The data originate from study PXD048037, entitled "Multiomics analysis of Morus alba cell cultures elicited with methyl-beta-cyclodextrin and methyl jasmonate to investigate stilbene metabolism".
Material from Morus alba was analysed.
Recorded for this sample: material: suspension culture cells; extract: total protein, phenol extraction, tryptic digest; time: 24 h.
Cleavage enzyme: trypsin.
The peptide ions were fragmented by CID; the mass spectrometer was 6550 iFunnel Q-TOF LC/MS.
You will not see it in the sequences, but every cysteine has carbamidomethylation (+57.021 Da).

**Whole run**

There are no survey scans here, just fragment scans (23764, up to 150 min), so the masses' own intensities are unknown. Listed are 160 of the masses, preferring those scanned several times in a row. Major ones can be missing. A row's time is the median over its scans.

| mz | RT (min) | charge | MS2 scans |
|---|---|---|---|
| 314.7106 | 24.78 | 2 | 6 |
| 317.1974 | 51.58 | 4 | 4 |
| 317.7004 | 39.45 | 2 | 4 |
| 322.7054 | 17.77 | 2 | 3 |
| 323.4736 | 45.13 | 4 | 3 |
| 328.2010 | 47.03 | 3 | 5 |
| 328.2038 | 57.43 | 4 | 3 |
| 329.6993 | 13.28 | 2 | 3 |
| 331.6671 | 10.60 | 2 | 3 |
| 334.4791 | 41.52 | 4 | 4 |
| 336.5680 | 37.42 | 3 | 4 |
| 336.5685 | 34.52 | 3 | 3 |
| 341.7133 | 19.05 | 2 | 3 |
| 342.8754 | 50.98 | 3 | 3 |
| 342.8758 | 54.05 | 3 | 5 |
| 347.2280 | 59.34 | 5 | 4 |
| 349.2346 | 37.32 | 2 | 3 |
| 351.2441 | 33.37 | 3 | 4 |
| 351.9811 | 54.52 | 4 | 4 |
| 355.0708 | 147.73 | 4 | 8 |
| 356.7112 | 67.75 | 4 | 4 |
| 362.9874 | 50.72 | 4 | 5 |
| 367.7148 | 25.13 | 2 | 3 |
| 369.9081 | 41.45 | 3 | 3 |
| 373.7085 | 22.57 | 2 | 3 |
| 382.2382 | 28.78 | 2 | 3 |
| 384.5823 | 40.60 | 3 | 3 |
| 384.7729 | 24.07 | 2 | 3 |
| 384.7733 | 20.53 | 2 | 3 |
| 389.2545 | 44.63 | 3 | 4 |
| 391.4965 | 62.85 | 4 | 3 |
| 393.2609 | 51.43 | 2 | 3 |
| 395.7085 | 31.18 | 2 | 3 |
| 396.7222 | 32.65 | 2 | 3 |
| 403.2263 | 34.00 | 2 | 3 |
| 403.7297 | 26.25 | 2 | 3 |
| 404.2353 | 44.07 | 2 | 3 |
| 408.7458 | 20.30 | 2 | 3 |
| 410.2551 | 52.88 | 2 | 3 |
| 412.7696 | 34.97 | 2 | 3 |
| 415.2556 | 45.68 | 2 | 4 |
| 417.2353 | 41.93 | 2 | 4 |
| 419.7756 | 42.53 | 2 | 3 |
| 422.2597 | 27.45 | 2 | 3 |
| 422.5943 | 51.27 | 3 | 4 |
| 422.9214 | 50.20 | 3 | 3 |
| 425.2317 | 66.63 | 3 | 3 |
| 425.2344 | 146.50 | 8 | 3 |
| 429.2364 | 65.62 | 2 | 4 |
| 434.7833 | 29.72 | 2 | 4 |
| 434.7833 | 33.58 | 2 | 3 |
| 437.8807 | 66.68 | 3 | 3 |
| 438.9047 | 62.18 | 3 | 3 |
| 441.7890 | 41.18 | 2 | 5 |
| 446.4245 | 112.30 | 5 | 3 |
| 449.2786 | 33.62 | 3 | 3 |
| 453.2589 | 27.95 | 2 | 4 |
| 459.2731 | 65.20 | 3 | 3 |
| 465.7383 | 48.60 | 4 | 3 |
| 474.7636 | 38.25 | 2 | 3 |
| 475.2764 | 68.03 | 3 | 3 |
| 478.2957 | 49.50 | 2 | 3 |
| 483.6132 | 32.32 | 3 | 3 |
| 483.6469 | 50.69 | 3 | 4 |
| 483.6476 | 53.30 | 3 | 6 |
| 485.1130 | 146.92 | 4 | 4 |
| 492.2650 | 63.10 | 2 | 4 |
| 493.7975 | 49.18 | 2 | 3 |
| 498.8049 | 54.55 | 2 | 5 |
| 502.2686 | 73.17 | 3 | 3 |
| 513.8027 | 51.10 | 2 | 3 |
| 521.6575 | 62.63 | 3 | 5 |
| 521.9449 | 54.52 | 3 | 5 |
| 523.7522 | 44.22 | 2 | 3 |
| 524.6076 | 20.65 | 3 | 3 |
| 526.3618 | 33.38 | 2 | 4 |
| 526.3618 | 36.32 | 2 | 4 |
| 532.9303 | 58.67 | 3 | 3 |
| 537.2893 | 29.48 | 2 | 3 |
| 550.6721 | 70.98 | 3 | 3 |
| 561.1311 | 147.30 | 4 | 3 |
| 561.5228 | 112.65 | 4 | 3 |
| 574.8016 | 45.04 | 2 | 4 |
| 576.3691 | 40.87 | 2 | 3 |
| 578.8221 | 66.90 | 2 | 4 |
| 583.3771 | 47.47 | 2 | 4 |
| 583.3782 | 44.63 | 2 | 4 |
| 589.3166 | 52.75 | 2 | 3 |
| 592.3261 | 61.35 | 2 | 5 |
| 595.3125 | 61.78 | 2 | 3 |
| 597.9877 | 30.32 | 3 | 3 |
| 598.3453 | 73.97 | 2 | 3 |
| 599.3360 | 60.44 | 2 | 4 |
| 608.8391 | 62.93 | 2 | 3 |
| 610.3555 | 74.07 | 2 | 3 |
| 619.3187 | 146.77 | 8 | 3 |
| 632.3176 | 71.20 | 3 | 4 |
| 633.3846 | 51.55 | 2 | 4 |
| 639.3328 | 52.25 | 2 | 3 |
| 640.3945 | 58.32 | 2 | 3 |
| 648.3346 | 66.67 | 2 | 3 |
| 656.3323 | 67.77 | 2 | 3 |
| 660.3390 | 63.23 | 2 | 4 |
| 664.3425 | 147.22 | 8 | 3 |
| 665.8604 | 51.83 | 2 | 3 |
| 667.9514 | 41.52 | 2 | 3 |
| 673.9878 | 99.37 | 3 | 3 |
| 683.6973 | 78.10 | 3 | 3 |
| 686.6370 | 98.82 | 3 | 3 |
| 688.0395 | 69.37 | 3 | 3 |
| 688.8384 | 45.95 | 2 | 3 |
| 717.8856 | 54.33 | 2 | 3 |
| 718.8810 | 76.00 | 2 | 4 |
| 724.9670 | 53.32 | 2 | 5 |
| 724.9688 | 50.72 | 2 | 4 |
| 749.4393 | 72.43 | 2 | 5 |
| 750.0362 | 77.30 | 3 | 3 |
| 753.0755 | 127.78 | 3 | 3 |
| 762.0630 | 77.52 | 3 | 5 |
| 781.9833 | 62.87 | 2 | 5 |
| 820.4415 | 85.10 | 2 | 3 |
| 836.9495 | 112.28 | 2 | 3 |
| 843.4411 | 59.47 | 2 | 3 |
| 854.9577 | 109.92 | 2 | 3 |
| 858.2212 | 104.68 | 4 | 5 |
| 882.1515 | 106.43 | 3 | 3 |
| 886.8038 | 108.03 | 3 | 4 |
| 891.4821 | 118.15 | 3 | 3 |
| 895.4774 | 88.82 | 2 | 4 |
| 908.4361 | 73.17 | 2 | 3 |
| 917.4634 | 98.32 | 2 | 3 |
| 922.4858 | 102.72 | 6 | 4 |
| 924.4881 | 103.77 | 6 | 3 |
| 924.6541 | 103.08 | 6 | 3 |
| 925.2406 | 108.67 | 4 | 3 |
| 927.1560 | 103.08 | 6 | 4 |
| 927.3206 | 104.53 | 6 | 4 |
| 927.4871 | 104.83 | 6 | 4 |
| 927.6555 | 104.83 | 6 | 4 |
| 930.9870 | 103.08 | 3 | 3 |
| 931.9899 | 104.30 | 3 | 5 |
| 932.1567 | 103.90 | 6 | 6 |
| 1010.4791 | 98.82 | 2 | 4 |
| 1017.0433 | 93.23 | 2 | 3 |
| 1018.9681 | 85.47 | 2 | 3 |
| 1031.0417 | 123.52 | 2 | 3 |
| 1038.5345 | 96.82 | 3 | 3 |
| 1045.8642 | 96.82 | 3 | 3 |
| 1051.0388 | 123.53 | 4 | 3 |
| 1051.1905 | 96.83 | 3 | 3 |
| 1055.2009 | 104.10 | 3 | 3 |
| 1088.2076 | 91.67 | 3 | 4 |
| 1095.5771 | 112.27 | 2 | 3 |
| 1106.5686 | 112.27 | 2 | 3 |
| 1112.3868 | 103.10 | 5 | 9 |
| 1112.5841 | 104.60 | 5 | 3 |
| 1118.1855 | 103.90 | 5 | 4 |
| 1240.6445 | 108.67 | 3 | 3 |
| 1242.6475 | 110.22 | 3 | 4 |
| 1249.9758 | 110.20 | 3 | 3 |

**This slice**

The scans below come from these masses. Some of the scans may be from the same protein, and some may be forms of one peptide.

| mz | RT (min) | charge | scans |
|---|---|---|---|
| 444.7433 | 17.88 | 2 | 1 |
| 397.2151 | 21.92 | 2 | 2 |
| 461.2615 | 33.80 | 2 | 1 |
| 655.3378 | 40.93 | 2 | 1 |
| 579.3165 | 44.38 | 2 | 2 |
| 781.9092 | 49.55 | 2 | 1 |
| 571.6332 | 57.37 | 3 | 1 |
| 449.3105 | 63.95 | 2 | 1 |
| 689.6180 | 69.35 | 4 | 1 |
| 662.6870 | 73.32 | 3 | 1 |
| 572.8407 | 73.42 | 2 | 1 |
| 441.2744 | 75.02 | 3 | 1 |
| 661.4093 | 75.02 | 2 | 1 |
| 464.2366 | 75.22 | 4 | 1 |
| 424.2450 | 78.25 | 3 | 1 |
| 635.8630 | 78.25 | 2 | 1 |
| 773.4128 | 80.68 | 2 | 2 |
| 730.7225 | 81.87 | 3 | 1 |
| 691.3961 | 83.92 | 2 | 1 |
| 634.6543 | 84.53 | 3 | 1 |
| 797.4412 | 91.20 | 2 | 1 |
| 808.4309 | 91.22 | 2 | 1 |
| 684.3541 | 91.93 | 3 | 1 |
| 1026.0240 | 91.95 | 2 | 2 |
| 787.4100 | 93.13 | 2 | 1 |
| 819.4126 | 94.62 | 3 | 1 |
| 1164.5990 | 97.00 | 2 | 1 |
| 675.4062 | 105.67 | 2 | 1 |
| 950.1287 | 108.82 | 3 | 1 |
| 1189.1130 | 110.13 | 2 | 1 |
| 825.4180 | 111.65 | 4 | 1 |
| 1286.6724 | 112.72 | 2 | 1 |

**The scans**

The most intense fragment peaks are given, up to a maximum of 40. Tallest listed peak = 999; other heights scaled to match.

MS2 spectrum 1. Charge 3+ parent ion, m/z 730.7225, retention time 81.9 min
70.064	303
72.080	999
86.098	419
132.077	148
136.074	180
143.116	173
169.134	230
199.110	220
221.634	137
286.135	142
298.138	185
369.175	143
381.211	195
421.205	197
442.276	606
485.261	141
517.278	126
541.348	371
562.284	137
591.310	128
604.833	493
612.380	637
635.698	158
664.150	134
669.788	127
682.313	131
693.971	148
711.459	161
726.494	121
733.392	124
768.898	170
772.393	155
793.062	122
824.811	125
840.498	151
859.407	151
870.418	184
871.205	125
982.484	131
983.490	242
Possible sequences: {"AVDYLYSGIPEAAEVAVPVAR": "90%"}
Source protein: Ubiquitin receptor RAD23 (L484_004410, W9SKK2, Morus notabilis)
Assignments:
immonium V: 72.080
y6: 612.380
y4: 442.276
y12^2: 604.833
immonium L/I: 86.098
y5: 541.348
immonium P: 70.064
int. LYSG: 421.205
int. PEA: 298.138
immonium Y: 136.074
a2: 143.116
y7: 711.459
y8: 840.498
int. PEAA: 369.175
b3: 286.135
b5: 562.284
b9: 982.484
y15^2: 733.392

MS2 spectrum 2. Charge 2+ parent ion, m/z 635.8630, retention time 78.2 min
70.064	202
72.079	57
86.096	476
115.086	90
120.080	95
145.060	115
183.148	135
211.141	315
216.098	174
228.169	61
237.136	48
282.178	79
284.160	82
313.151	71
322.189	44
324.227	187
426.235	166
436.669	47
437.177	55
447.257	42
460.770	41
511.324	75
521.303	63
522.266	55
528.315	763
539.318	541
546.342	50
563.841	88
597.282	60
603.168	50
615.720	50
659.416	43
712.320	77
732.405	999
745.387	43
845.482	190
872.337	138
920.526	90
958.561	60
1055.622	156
Possible sequences: {"SGAPLIPLAEFR": "99%"}
Source protein: UspA domain-containing protein (L484_023651, W9RS34, Morus notabilis)
Assignments:
y6: 732.405
y9^2: 528.315
b6: 539.318
immonium L/I: 86.096
immonium P: 70.064
y7: 845.482
int. PLI: 324.227
b3: 216.098
b5: 426.235
y9: 1055.622
b2: 145.060
immonium F: 120.080
y10^2: 563.841
int. APL: 282.178
a6: 511.324
b4: 313.151
b6-18: 521.303
y8: 958.561
y4: 522.266
y2: 322.189

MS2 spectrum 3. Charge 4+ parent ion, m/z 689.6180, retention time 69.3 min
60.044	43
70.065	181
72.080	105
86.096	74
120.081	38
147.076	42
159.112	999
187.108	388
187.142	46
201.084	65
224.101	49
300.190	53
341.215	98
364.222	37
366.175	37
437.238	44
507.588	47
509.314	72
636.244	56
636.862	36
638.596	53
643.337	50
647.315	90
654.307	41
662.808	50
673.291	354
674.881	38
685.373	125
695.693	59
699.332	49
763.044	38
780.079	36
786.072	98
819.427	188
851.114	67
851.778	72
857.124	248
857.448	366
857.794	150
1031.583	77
Possible sequences: {"SVLTAEAILHYSNSHTPASGPLPAPPK": "60%"}
Source protein: L-ascorbate oxidase-like protein (L484_013221, W9SSL4, Morus notabilis), if the peptide is right
Assignments:
a2: 159.112
b2: 187.108
y25^3: 857.124
y24^3: 819.427
immonium P: 70.065
p-17^4: 685.373
immonium V: 72.080
y3: 341.215
y11: 1031.583
immonium L/I: 86.096
y5: 509.314
b3: 300.190
b12^2: 643.337
a1: 60.044

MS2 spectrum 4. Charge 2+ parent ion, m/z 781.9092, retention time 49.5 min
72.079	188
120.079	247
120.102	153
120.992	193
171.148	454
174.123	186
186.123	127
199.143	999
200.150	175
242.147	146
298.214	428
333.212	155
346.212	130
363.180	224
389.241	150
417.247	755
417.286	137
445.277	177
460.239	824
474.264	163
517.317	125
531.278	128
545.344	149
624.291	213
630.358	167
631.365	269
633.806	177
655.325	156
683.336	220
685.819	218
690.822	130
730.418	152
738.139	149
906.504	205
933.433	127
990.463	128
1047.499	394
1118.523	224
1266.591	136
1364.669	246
Possible sequences: {"VVVFAGGVDTSAPDTK": "99%"}
Source protein: CCT-theta (L484_025149, W9RAQ1, Morus notabilis)
Assignments:
b2: 199.143
y4: 460.239
int. VVFA: 417.247
a2: 171.148
b3: 298.214
y11: 1047.499
immonium F: 120.079
y14: 1364.669
y12: 1118.523
y13-18^2: 624.291
immonium V: 72.079
b4: 445.277
b7: 630.358
a4: 417.286
int. VVF: 346.212
y10: 990.463
y5: 531.278

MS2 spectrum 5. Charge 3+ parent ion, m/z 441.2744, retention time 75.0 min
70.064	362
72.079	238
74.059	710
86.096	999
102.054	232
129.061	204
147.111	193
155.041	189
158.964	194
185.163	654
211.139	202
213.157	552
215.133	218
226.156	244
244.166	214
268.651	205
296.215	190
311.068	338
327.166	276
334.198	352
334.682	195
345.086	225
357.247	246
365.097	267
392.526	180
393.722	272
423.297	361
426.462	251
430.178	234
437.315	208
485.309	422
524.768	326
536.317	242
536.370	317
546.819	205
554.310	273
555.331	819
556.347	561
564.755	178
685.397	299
Possible sequences: {"LVPLLTEAGALPK": "99%"}
Source protein: Glutaredoxin (X2C0H0, Morus alba)
Assignments:
immonium L/I: 86.096
y11^2: 555.331
y1^2: 74.059
a2: 185.163
y6: 556.347
b2: 213.157
y5: 485.309
immonium P: 70.064
b4: 423.297
y7-18^2: 334.198
b5: 536.370
y7: 685.397
y8^2: 393.722
y3: 357.247
y2-18: 226.156
immonium V: 72.079
immonium E: 102.054
y2: 244.166
y11-17^2: 546.819
y7-17^2: 334.682
y1: 147.111

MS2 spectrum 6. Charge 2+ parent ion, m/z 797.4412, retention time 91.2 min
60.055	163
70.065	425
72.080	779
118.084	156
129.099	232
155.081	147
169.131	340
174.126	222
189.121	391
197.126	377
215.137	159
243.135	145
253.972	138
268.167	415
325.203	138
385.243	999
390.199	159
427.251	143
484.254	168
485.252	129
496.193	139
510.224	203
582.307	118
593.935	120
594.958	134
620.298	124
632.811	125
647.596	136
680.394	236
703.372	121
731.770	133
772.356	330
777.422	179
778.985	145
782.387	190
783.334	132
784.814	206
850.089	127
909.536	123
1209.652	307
Possible sequences: {"ELPGVLALDEATPVAV": "90%"}
Source protein: Phosphoglycerate kinase (L484_003011, W9R524, Morus notabilis)
Assignments:
y4: 385.243
immonium V: 72.080
immonium P: 70.065
int. LPG: 268.167
y2: 189.121
b12: 1209.652
b7: 680.394
a2: 215.137
y1: 118.084
b2: 243.135

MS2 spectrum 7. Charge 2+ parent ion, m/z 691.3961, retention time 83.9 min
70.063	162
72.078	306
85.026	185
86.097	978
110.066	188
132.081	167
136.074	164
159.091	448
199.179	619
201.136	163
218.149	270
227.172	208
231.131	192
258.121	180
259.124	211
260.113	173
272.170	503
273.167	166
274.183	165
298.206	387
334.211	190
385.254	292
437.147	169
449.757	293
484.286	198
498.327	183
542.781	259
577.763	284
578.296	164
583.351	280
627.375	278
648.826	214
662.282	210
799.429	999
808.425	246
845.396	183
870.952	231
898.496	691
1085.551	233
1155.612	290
Possible sequences: {"LLAWVGDEILPR": "99%"}
Source protein: Branched-chain-amino-acid aminotransferase-like protein 2 (L484_020649, W9S953, Morus notabilis)
Assignments:
y7: 799.429
immonium L/I: 86.097
y8: 898.496
a2: 199.179
y2: 272.170
immonium W: 159.091
b3: 298.206
immonium V: 72.078
y8^2: 449.757
y3: 385.254
y10: 1155.612
b5: 583.351
y5: 627.375
y9^2: 542.781
b2: 227.172
b4: 484.286
int. AW: 258.121
immonium P: 70.063

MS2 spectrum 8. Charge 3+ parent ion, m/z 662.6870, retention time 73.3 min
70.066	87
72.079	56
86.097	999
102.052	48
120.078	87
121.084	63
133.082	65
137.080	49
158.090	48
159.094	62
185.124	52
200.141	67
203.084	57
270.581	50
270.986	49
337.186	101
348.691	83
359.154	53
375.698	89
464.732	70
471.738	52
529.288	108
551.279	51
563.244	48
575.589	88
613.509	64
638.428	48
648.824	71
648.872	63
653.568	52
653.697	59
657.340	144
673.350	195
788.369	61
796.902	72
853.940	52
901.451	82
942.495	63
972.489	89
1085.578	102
Possible sequences: {"FPGLHVYTGIIDPTVNDK": "60%"}
Source protein: uracil phosphoribosyltransferase (L484_016969, W9QG49, Morus notabilis), if the peptide is right
Assignments:
immonium L/I: 86.097
y6: 673.350
b12^2: 657.340
b10: 1085.578
y6^2: 337.186
b9: 972.489
immonium P: 70.066
y8: 901.451
y7: 788.369
immonium V: 72.079
y3-17: 359.154
b16-18^2: 853.940

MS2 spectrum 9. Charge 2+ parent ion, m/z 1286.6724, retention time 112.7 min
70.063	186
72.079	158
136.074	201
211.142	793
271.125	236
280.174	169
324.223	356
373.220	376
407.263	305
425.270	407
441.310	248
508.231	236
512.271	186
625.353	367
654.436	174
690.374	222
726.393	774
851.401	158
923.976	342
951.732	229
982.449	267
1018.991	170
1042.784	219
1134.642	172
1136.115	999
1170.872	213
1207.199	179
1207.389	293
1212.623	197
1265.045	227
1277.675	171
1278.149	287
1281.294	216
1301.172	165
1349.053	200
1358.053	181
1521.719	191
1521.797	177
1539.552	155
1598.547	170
Possible sequences: {"SDVPIITPNELAEADGLLFGFPTR": "60%"}
Source protein: NAD(P)H dehydrogenase (quinone) (L484_004996, W9S6S3, Morus notabilis), if the peptide is right
Assignments:
y21^2: 1136.115
b7: 726.393
y3: 373.220
b6: 625.353
y17^2: 923.976
p-17^2: 1278.149
b5: 512.271
immonium P: 70.063
p-18^2: 1277.675
immonium V: 72.079

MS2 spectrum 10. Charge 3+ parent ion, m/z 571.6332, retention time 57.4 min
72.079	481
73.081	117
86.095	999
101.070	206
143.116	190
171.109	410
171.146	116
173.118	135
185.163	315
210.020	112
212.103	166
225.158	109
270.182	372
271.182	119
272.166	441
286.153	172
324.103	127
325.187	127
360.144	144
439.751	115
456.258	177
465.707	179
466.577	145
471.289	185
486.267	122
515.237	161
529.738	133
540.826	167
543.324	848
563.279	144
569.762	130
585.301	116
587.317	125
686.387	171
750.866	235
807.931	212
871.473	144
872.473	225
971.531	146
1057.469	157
Possible sequences: {"VLTPHADYCLPGITR": "60%"}
Source protein: Branched-chain-amino-acid aminotransferase-like protein 2 (L484_020649, W9S953, Morus notabilis), if the peptide is right
Assignments:
immonium L/I: 86.095
y5: 543.324
immonium V: 72.079
y5^2: 272.166
a2: 185.163
y13^2: 750.866
b9: 1057.469

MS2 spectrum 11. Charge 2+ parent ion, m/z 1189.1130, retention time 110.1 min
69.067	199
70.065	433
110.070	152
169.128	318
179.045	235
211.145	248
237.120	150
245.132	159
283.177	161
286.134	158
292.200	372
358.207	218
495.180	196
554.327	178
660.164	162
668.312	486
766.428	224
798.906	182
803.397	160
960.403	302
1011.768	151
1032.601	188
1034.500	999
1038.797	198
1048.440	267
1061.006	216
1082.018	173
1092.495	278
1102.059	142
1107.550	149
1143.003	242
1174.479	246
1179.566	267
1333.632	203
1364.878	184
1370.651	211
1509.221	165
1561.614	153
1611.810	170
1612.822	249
Possible sequences: {"IPVPFPDPAGDYTILIGDWYK": "90%"}
Source protein: L-ascorbate oxidase-like protein (L484_014340, W9RW65, Morus notabilis)
Assignments:
y18^2: 1034.500
y5: 668.312
immonium P: 70.065
b3-18: 292.200
y14 iso1: 1612.822
b2: 211.145
b7: 766.428
b13: 1370.651
b5: 554.327
y14: 1611.810

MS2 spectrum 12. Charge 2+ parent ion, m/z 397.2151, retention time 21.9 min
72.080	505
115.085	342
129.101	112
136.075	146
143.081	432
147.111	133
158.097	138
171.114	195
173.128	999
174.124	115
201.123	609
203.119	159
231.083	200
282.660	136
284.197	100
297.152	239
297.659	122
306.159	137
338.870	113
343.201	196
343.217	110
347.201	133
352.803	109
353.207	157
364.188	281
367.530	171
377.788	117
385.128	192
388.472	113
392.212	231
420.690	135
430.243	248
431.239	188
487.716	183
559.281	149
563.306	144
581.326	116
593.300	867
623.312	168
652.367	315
Possible sequences: unknown

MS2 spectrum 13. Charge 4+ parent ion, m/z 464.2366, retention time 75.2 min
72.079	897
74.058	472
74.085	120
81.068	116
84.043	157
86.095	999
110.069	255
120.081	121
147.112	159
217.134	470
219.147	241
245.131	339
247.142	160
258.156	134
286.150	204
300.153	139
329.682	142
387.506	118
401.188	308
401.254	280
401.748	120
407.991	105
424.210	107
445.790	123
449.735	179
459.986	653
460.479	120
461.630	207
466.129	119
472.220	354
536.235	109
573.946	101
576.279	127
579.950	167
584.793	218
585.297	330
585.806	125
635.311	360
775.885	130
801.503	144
Possible sequences: {"VWDALTGDVLHSFEHK": "90%"}
Source protein: Serine-threonine kinase receptor-associated protein (L484_025636, W9RGZ8, Morus notabilis)
Assignments:
immonium L/I: 86.095
immonium V: 72.079
p-17^4: 459.986
y1^2: 74.058
y11^2: 635.311
b4: 472.220
b5: 585.297
b3: 401.188
immonium H: 110.069
y10^2: 584.793
b2: 286.150
y1: 147.112
immonium E-18: 84.043
int. DAL: 300.153
a2: 258.156
y14-18^2: 775.885
y10-17^2: 576.279
immonium F: 120.081

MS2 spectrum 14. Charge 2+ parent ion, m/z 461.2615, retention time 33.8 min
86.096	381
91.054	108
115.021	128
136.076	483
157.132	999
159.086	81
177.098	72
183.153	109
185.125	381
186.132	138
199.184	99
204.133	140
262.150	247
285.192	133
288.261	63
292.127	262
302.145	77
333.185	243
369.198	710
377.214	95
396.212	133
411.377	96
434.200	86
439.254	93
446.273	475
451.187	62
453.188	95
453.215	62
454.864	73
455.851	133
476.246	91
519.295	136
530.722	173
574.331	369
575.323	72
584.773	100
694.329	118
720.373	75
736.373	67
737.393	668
Possible sequences: {"ALYQIASR": "99%"}
Source protein: KH domain-containing protein (L484_013579, W9QPS3, Morus notabilis)
Assignments:
a2: 157.132
y6^2: 369.198
y6: 737.393
immonium Y: 136.076
y4: 446.273
immonium L/I: 86.096
b2: 185.125
y5: 574.331
int. YQ: 292.127
y2: 262.150
y3: 333.185
b4: 476.246
y6-17: 720.373

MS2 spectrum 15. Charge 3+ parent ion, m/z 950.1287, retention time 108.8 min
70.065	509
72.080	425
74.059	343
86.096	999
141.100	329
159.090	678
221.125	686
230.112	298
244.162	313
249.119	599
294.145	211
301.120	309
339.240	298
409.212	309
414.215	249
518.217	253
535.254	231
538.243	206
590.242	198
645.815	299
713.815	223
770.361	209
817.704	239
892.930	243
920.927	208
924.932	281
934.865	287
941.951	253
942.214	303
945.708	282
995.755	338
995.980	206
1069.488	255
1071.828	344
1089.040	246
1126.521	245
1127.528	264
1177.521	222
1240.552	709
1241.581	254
Possible sequences: {"TFSEALDTTKTIIWNGPMGVFEFDK with an M+1 precursor": "65%", "TFSEALDTTKTIIWN[Deamidated]GPMGVFEFDK": "20%"}
The 1 Da shift has two readings: isotope or deamidation.
Source protein: Phosphoglycerate kinase (L484_003011, W9R524, Morus notabilis)
Assignments under the best match:
immonium L/I: 86.096
y11: 1240.552
a2: 221.125
immonium W: 159.090
b2: 249.119
immonium P: 70.065
immonium V: 72.080
y1^2: 74.059
y3: 409.212
b12-18^2: 645.815
y10 iso1: 1127.528
y9: 1069.488
b5-18: 518.217
y10: 1126.521
y9^2: 535.254
y12^2: 713.815
y13^2: 770.361
y4: 538.243

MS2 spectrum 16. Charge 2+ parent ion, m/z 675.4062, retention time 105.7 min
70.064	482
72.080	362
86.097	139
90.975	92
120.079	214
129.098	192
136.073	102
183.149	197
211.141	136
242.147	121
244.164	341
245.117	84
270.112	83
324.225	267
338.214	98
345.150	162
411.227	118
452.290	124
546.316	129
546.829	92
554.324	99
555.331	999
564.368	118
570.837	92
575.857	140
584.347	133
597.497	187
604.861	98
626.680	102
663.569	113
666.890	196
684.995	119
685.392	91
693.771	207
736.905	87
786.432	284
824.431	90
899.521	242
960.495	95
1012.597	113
Compared with scan 5, this peptide measures about 28.00 Da heavier. The peaks in common include that scan's y2, y7 and y11^2. Shifted by that mass: that scan's b5 to 564.368.
Possible sequences: {"[Formyl]-LVPLLTEAGALPK": "85%"}
Source protein: Glutaredoxin (X2C0H0, Morus alba)
Assignments:
y11^2: 555.331
immonium P: 70.064
immonium V: 72.080
y2: 244.164
y8: 786.432
int. PLL: 324.225
y9: 899.521
int. PL-28: 183.149
p-17^2: 666.890
immonium L/I: 86.097
int. PL: 211.141
y11-18^2: 546.316
int. GAL: 242.147
b5: 564.368
y10: 1012.597
y12^2: 604.861
b3: 338.214
y11-17^2: 546.829
y7: 685.392

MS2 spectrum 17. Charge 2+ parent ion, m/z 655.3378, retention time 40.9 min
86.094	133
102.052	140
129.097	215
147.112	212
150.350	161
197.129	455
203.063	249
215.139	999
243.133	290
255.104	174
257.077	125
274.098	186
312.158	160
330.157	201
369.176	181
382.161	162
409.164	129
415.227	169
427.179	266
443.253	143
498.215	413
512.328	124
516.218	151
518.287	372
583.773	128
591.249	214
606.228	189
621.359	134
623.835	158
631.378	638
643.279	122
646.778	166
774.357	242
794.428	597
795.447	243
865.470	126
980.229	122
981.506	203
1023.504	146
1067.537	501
Possible sequences: {"EIAMAYEIEIK": "40%"}
Source protein: Uncharacterized protein (L484_020192, W9R9Y9, Morus notabilis), if the peptide is right
Assignments:
a2: 215.139
y5: 631.378
y6: 794.428
y9: 1067.537
b2: 243.133
y1: 147.112
immonium L/I: 86.094
y7: 865.470

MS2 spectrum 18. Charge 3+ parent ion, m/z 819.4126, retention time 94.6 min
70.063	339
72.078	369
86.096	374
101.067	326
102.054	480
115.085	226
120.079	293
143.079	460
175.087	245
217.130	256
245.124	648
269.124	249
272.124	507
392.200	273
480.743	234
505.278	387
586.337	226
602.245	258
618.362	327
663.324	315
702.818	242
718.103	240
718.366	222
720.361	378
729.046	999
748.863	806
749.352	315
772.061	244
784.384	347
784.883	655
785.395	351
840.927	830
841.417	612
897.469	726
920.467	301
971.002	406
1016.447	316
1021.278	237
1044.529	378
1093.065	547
Possible sequences: {"AAEPFFLLAGPNVIESEDHIMR": "90%"}
Source protein: 3-deoxy-8-phosphooctulonate synthase (A0A089Q605, Morus alba)
Assignments:
y19^3: 729.046
y15^2: 840.927
y13^2: 748.863
y16^2: 897.469
y14^2 iso1: 784.883
y19^2: 1093.065
b3: 272.124
immonium E: 102.054
b2: 143.079
y17^2: 971.002
y12^2: 720.361
y18^2: 1044.529
immonium L/I: 86.096
immonium V: 72.078
y14^2: 784.384
immonium P: 70.063
y8: 1016.447
b6: 663.324
immonium F: 120.079
int. PFF: 392.200
int. GPN: 269.124
y20^3: 772.061
a2: 115.085

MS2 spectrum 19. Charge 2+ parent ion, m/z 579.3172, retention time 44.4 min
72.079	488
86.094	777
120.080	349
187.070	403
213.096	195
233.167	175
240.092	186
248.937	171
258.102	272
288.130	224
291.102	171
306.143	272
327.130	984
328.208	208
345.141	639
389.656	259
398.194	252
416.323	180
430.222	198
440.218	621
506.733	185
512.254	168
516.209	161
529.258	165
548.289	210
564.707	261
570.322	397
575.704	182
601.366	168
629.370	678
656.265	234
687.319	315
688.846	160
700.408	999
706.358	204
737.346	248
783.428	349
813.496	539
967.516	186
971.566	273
Possible sequences: {"DAGTIAGLNVAR": "90%"}
Source protein: Luminal-binding protein 2 (L484_002848, W9RPN1, Morus notabilis)
Assignments:
y7: 700.408
b4-18: 327.130
immonium L/I: 86.094
y6: 629.370
b4: 345.141
b5-18: 440.218
y8: 813.496
immonium V: 72.079
b2: 187.070
p-18^2: 570.322
y10: 971.566
b6: 529.258

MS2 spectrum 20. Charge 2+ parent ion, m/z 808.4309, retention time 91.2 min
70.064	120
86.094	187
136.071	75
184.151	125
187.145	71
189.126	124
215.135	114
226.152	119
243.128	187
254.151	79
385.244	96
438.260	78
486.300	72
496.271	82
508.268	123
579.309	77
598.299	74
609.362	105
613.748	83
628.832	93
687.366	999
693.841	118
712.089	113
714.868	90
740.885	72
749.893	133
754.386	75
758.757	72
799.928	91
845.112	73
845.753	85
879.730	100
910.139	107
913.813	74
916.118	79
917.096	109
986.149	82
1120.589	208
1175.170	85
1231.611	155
Possible sequences: {"ELPGVLALDEATPVAV plus a sodium ion in place of a proton (+21.982 Da), site not determined": "40%"}
Source protein: Phosphoglycerate kinase (L484_003011, W9R524, Morus notabilis), if the peptide is right
Assignments:
y11: 1120.589
immonium L/I: 86.094
b12: 1231.611
y2: 189.126
immonium P: 70.064
a2: 215.135
b6: 609.362
y4: 385.244
p-17^2: 799.928
b5: 496.271
int. PGV: 254.151
y5: 486.300

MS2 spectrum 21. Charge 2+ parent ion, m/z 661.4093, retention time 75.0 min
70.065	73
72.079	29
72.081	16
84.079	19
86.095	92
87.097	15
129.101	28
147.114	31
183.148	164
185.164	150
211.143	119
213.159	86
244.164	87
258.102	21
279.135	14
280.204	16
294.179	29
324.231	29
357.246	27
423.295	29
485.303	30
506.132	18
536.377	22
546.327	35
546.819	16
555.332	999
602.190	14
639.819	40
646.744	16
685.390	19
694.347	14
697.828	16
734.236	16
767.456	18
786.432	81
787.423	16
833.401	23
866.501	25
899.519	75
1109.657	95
The same neutral mass as scan 5, at another charge and at about the same time. Shared peaks include that scan's b4, b5, y1, y2, y3, y5, y7 and y11^2.
Possible sequences: {"LVPLLTEAGALPK": "99%"}
Source protein: Glutaredoxin (X2C0H0, Morus alba)
Assignments:
y11^2: 555.332
int. PL-28: 183.148
a2: 185.164
int. PL: 211.143
y11: 1109.657
immonium L/I: 86.095
y2: 244.164
b2: 213.159
y8: 786.432
y9: 899.519
immonium P: 70.065
y11-18^2: 546.327
y1: 147.114
y5: 485.303
b4: 423.295
y1-18: 129.101
y3: 357.246
b5: 536.377
y7: 685.390
immonium K-17: 84.079
immonium V: 72.081
y11-17^2: 546.819
immonium L/I iso1: 87.097

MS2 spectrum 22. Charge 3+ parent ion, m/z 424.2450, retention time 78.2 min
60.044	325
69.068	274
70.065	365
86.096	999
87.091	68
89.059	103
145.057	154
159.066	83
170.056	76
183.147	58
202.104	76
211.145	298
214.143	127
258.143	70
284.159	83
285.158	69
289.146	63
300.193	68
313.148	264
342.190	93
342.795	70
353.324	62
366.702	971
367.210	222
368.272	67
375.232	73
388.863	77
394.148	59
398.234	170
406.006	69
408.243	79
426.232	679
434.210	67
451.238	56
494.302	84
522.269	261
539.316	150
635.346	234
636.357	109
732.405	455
Same neutral mass as scan 2, in a different charge state and at about the same time. Shared peaks include scan 2's b2, b4, b5, b6, y4 and y6.
Possible sequences: {"SGAPLIPLAEFR": "99%"}
Source protein: UspA domain-containing protein (L484_023651, W9RS34, Morus notabilis)
Assignments:
immonium L/I: 86.096
y6^2: 366.702
b5: 426.232
y6: 732.405
immonium P: 70.065
a1: 60.044
int. PL: 211.145
b4: 313.148
y4: 522.269
y5: 635.346
a5: 398.234
b2: 145.057
b6: 539.316
b7: 636.357
int. PL-28: 183.147

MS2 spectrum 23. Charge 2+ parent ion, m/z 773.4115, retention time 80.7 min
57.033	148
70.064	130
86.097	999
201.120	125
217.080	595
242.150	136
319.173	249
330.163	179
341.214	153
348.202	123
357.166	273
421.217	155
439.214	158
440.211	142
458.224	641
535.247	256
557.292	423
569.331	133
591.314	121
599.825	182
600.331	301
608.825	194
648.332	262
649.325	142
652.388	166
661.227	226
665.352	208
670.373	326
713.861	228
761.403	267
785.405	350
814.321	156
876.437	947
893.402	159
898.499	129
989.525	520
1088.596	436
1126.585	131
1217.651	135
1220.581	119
Possible sequences: {"TDIQVLDLLDTGSR": "99%"}
Source protein: UspA domain-containing protein (L484_023651, W9RS34, Morus notabilis)
Assignments:
immonium L/I: 86.097
y8: 876.437
b4: 458.224
b2: 217.080
y9: 989.525
y10: 1088.596
b5: 557.292
b7: 785.405
b6: 670.373
y7: 761.403
y6: 648.332
y5: 535.247
y3: 319.173
y11^2: 608.825
y11-18^2: 599.825
b3: 330.163
b4-18: 440.211
int. IQ: 242.150
b10: 1126.585
b8: 898.499

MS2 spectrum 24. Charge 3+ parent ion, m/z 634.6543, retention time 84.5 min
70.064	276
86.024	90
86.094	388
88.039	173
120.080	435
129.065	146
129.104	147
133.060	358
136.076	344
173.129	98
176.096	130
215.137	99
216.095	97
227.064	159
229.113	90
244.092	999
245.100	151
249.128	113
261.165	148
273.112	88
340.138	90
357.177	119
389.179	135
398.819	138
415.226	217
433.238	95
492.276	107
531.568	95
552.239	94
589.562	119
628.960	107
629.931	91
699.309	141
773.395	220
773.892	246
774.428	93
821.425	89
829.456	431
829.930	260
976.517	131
Possible sequences: {"DQIGTFTYFPSTLFHK": "90%"}
Source protein: L-ascorbate oxidase-like protein (L484_013221, W9SSL4, Morus notabilis)
Assignments:
b2: 244.092
immonium F: 120.080
y7: 829.456
immonium L/I: 86.094
immonium Y: 136.076
immonium P: 70.064
y14^2: 829.930
y13^2 iso1: 773.892
y13^2: 773.395
y7^2: 415.226
a1: 88.039
b2-17: 227.064
y8: 976.517
b3: 357.177
int. TL: 215.137
a2: 216.095
y14-17^2: 821.425

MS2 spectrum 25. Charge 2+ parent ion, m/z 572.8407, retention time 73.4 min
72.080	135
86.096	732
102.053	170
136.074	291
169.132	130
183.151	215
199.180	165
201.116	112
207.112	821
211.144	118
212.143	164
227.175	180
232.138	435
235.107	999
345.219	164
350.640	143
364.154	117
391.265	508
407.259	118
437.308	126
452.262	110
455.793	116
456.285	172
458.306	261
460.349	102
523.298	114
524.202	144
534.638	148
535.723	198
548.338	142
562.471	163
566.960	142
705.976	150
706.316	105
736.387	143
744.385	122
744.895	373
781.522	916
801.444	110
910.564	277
Possible sequences: {"AYEPILLLGR": "99%"}
Source protein: 40S ribosomal protein S16 (L484_027503, W9S673, Morus notabilis)
Assignments:
b2: 235.107
y7: 781.522
a2: 207.112
immonium L/I: 86.096
y7^2: 391.265
y2: 232.138
immonium Y: 136.074
y8: 910.564
y4: 458.306
int. IL: 227.175
immonium E: 102.053
int. IL-28: 199.180
y3: 345.219
int. PILL: 437.308
int. PI: 211.144
b3: 364.154
y8^2: 455.793

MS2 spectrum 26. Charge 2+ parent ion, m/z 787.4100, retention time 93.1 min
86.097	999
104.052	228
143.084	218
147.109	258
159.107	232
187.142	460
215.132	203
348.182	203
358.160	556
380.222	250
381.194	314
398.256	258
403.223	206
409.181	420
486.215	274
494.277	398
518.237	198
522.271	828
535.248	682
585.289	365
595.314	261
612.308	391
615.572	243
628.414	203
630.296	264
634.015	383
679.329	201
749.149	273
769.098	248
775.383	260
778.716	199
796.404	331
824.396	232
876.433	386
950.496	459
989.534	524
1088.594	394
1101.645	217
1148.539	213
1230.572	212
Possible sequences: {"[Formyl]-TDIQVLDLLDTGSR": "40%"}
Source protein: UspA domain-containing protein (L484_023651, W9RS34, Morus notabilis), if the peptide is right
Assignments:
immonium L/I: 86.097
y5: 535.248
b3: 358.160
y9: 989.534
y10: 1088.594
y8: 876.433
b5: 585.289
b4: 486.215

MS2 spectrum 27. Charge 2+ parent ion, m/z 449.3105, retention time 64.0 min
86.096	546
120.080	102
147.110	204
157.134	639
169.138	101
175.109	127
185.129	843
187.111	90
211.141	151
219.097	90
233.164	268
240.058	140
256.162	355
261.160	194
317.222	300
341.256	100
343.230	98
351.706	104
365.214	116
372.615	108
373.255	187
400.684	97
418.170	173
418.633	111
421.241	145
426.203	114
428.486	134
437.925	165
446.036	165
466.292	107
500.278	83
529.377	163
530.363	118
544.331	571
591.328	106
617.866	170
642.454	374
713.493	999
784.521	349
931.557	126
Possible sequences: {"LAAIVLGIK": "99%"}
Source protein: Galactokinase (L484_004573, W9SUH5, Morus notabilis)
Assignments:
y7: 713.493
b2: 185.129
a2: 157.134
immonium L/I: 86.096
y6: 642.454
b3: 256.162
y8: 784.521
y3: 317.222
y1: 147.110
y5: 529.377

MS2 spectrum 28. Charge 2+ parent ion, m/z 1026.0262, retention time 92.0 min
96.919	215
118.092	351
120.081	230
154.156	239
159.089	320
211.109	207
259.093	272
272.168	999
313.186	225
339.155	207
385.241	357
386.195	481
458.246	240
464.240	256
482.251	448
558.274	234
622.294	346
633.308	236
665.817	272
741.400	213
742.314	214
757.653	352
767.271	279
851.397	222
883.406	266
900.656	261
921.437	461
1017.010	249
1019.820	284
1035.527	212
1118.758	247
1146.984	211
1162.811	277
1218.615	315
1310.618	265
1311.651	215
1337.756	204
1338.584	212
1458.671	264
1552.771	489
Possible sequences: no confident match

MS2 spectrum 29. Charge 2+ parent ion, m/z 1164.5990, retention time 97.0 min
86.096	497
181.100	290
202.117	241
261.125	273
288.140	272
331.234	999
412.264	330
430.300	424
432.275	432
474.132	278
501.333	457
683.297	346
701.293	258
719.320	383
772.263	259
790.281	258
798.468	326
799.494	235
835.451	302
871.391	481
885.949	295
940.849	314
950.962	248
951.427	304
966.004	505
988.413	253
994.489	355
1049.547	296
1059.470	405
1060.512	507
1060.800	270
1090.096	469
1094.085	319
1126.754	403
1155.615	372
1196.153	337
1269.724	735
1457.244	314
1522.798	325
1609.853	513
Possible sequences: {"VLGASMCGPDAPEIMQGIAVALK": "90%"}
Source protein: Glutathione reductase (GR, A0A6G8IU05, Morus alba)
Assignments:
y3: 331.234
y12: 1269.724
y16: 1609.853
immonium L/I: 86.096
y5: 501.333
y4: 430.300
b11: 1059.470
b7: 719.320
y11-17: 1155.615
y19^2: 994.489
b10: 988.413
y18^2: 950.962
y8: 799.494

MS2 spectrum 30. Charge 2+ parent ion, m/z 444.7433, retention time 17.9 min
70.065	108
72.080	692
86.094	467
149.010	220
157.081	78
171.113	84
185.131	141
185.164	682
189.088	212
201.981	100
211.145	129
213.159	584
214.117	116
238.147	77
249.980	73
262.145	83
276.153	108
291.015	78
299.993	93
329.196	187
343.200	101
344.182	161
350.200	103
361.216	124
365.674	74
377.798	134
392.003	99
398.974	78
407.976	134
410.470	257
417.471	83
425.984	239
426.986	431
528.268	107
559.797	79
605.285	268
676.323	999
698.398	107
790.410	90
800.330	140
Possible sequences: {"VIADEVSR": "80%"}
Source protein: Serine-threonine kinase receptor-associated protein (L484_025636, W9RGZ8, Morus notabilis), if the peptide is right
Assignments:
y6: 676.323
immonium V: 72.080
a2: 185.164
b2: 213.159
immonium L/I: 86.094
y5: 605.285
y3: 361.216
b5: 528.268

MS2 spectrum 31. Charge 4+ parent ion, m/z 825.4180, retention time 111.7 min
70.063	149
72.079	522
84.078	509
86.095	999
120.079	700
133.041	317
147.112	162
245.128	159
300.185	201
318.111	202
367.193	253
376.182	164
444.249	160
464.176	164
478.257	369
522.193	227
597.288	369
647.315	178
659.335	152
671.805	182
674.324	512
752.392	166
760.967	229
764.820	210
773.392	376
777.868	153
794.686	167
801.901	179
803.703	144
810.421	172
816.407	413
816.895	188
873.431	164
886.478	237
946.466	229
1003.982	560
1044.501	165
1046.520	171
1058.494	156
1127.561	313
Possible sequences: {"HPGGDPLVLCFVDFLSPAHAATAMDALQGYK": "90%"}
Source protein: RRM domain-containing protein (L484_011845, W9S9U8, Morus notabilis)
Assignments:
immonium L/I: 86.095
immonium F: 120.079
y19^2: 1003.982
immonium V: 72.079
b7: 674.324
y16^2: 816.407
b8: 773.392
b11^2: 597.288
immonium C(cam): 133.041
y3: 367.193
b9: 886.478
y18^2: 946.466
int. AMD: 318.111
b10: 1046.520
y20-18^2: 1044.501
int. DFL: 376.182
y1: 147.112
b14^2: 777.868
immonium P: 70.063

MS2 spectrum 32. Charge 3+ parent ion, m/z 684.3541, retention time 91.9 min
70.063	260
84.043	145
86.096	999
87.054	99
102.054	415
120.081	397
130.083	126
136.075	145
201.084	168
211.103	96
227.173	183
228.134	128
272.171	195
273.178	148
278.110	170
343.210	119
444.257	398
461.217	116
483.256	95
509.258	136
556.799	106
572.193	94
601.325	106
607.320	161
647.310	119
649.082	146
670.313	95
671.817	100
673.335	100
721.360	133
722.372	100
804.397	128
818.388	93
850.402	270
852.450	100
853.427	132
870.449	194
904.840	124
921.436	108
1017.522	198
Possible sequences: no reliable match

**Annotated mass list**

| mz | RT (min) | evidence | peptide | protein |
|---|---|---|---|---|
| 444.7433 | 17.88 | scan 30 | VIADEVSR (uncertain) | Serine-threonine kinase receptor-associated protein (W9RGZ8), if the peptide is right |
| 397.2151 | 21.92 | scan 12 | unknown | - |
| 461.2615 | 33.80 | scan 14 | ALYQIASR | KH domain-containing protein (W9QPS3) |
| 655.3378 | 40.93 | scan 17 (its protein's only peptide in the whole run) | EIAMAYEIEIK (only a guess) | Uncharacterized protein (W9R9Y9), if the peptide is right (rests on one peptide) |
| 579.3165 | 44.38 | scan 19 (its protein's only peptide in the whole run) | DAGTIAGLNVAR | Luminal-binding protein 2 (W9RPN1) (rests on one peptide) |
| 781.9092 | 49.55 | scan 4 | VVVFAGGVDTSAPDTK | CCT-theta (W9RAQ1) |
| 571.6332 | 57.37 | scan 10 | VLTPHADYCLPGITR (uncertain) | Branched-chain-amino-acid aminotransferase-like protein 2 (W9S953), if the peptide is right |
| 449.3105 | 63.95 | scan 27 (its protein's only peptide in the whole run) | LAAIVLGIK | Galactokinase (W9SUH5) (rests on one peptide) |
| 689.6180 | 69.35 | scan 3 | SVLTAEAILHYSNSHTPASGPLPAPPK (uncertain) | L-ascorbate oxidase-like protein (W9SSL4), if the peptide is right |
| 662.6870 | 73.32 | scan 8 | FPGLHVYTGIIDPTVNDK (uncertain) | uracil phosphoribosyltransferase (W9QG49), if the peptide is right |
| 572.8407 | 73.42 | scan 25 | AYEPILLLGR | 40S ribosomal protein S16 (W9S673) |
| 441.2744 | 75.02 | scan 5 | LVPLLTEAGALPK | Glutaredoxin (X2C0H0) |
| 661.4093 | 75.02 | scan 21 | LVPLLTEAGALPK | Glutaredoxin (X2C0H0) |
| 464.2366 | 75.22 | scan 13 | VWDALTGDVLHSFEHK | Serine-threonine kinase receptor-associated protein (W9RGZ8) |
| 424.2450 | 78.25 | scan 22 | SGAPLIPLAEFR | UspA domain-containing protein (W9RS34) |
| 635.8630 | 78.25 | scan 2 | SGAPLIPLAEFR | UspA domain-containing protein (W9RS34) |
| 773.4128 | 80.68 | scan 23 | TDIQVLDLLDTGSR | UspA domain-containing protein (W9RS34) |
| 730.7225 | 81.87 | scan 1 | AVDYLYSGIPEAAEVAVPVAR | Ubiquitin receptor RAD23 (W9SKK2) |
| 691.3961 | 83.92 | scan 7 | LLAWVGDEILPR | Branched-chain-amino-acid aminotransferase-like protein 2 (W9S953) |
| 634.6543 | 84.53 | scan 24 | DQIGTFTYFPSTLFHK | L-ascorbate oxidase-like protein (W9SSL4) |
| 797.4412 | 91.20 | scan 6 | ELPGVLALDEATPVAV | Phosphoglycerate kinase (W9R524) |
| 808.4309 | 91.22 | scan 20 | ELPGVLALDEATPVAV plus a sodium ion in place of a proton (+21.982 Da), site not determined (only a guess) | Phosphoglycerate kinase (W9R524), if the peptide is right |
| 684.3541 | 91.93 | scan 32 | unknown | - |
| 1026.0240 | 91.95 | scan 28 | unknown | - |
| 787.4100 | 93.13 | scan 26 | [Formyl]-TDIQVLDLLDTGSR (only a guess) | UspA domain-containing protein (W9RS34), if the peptide is right |
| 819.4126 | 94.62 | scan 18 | AAEPFFLLAGPNVIESEDHIMR | 3-deoxy-8-phosphooctulonate synthase (A0A089Q605) |
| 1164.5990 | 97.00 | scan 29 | VLGASMCGPDAPEIMQGIAVALK | Glutathione reductase (A0A6G8IU05) |
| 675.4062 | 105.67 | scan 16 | [Formyl]-LVPLLTEAGALPK | Glutaredoxin (X2C0H0) |
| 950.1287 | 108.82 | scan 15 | TFSEALDTTKTIIWNGPMGVFEFDK with an M+1 precursor (uncertain) | Phosphoglycerate kinase (W9R524) |
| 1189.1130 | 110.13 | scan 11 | IPVPFPDPAGDYTILIGDWYK | L-ascorbate oxidase-like protein (W9RW65) |
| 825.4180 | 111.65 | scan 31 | HPGGDPLVLCFVDFLSPAHAATAMDALQGYK | RRM domain-containing protein (W9S9U8) |
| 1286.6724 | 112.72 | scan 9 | SDVPIITPNELAEADGLLFGFPTR (uncertain) | NAD(P)H dehydrogenase (quinone) (W9S6S3), if the peptide is right |

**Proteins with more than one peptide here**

- Scans 2, 22 and 23: 2 peptides of UspA domain-containing protein (L484_023651, W9RS34, Morus notabilis). These scans cover residues 56-67 and 79-92 of its 164 residues. Scan 26 may belong here too.
- Scans 6 and 15: 2 peptides of Phosphoglycerate kinase (L484_003011, W9R524, Morus notabilis). These scans cover residues 379-403 and 463-478 of its 478 residues. Scan 20 may belong here too.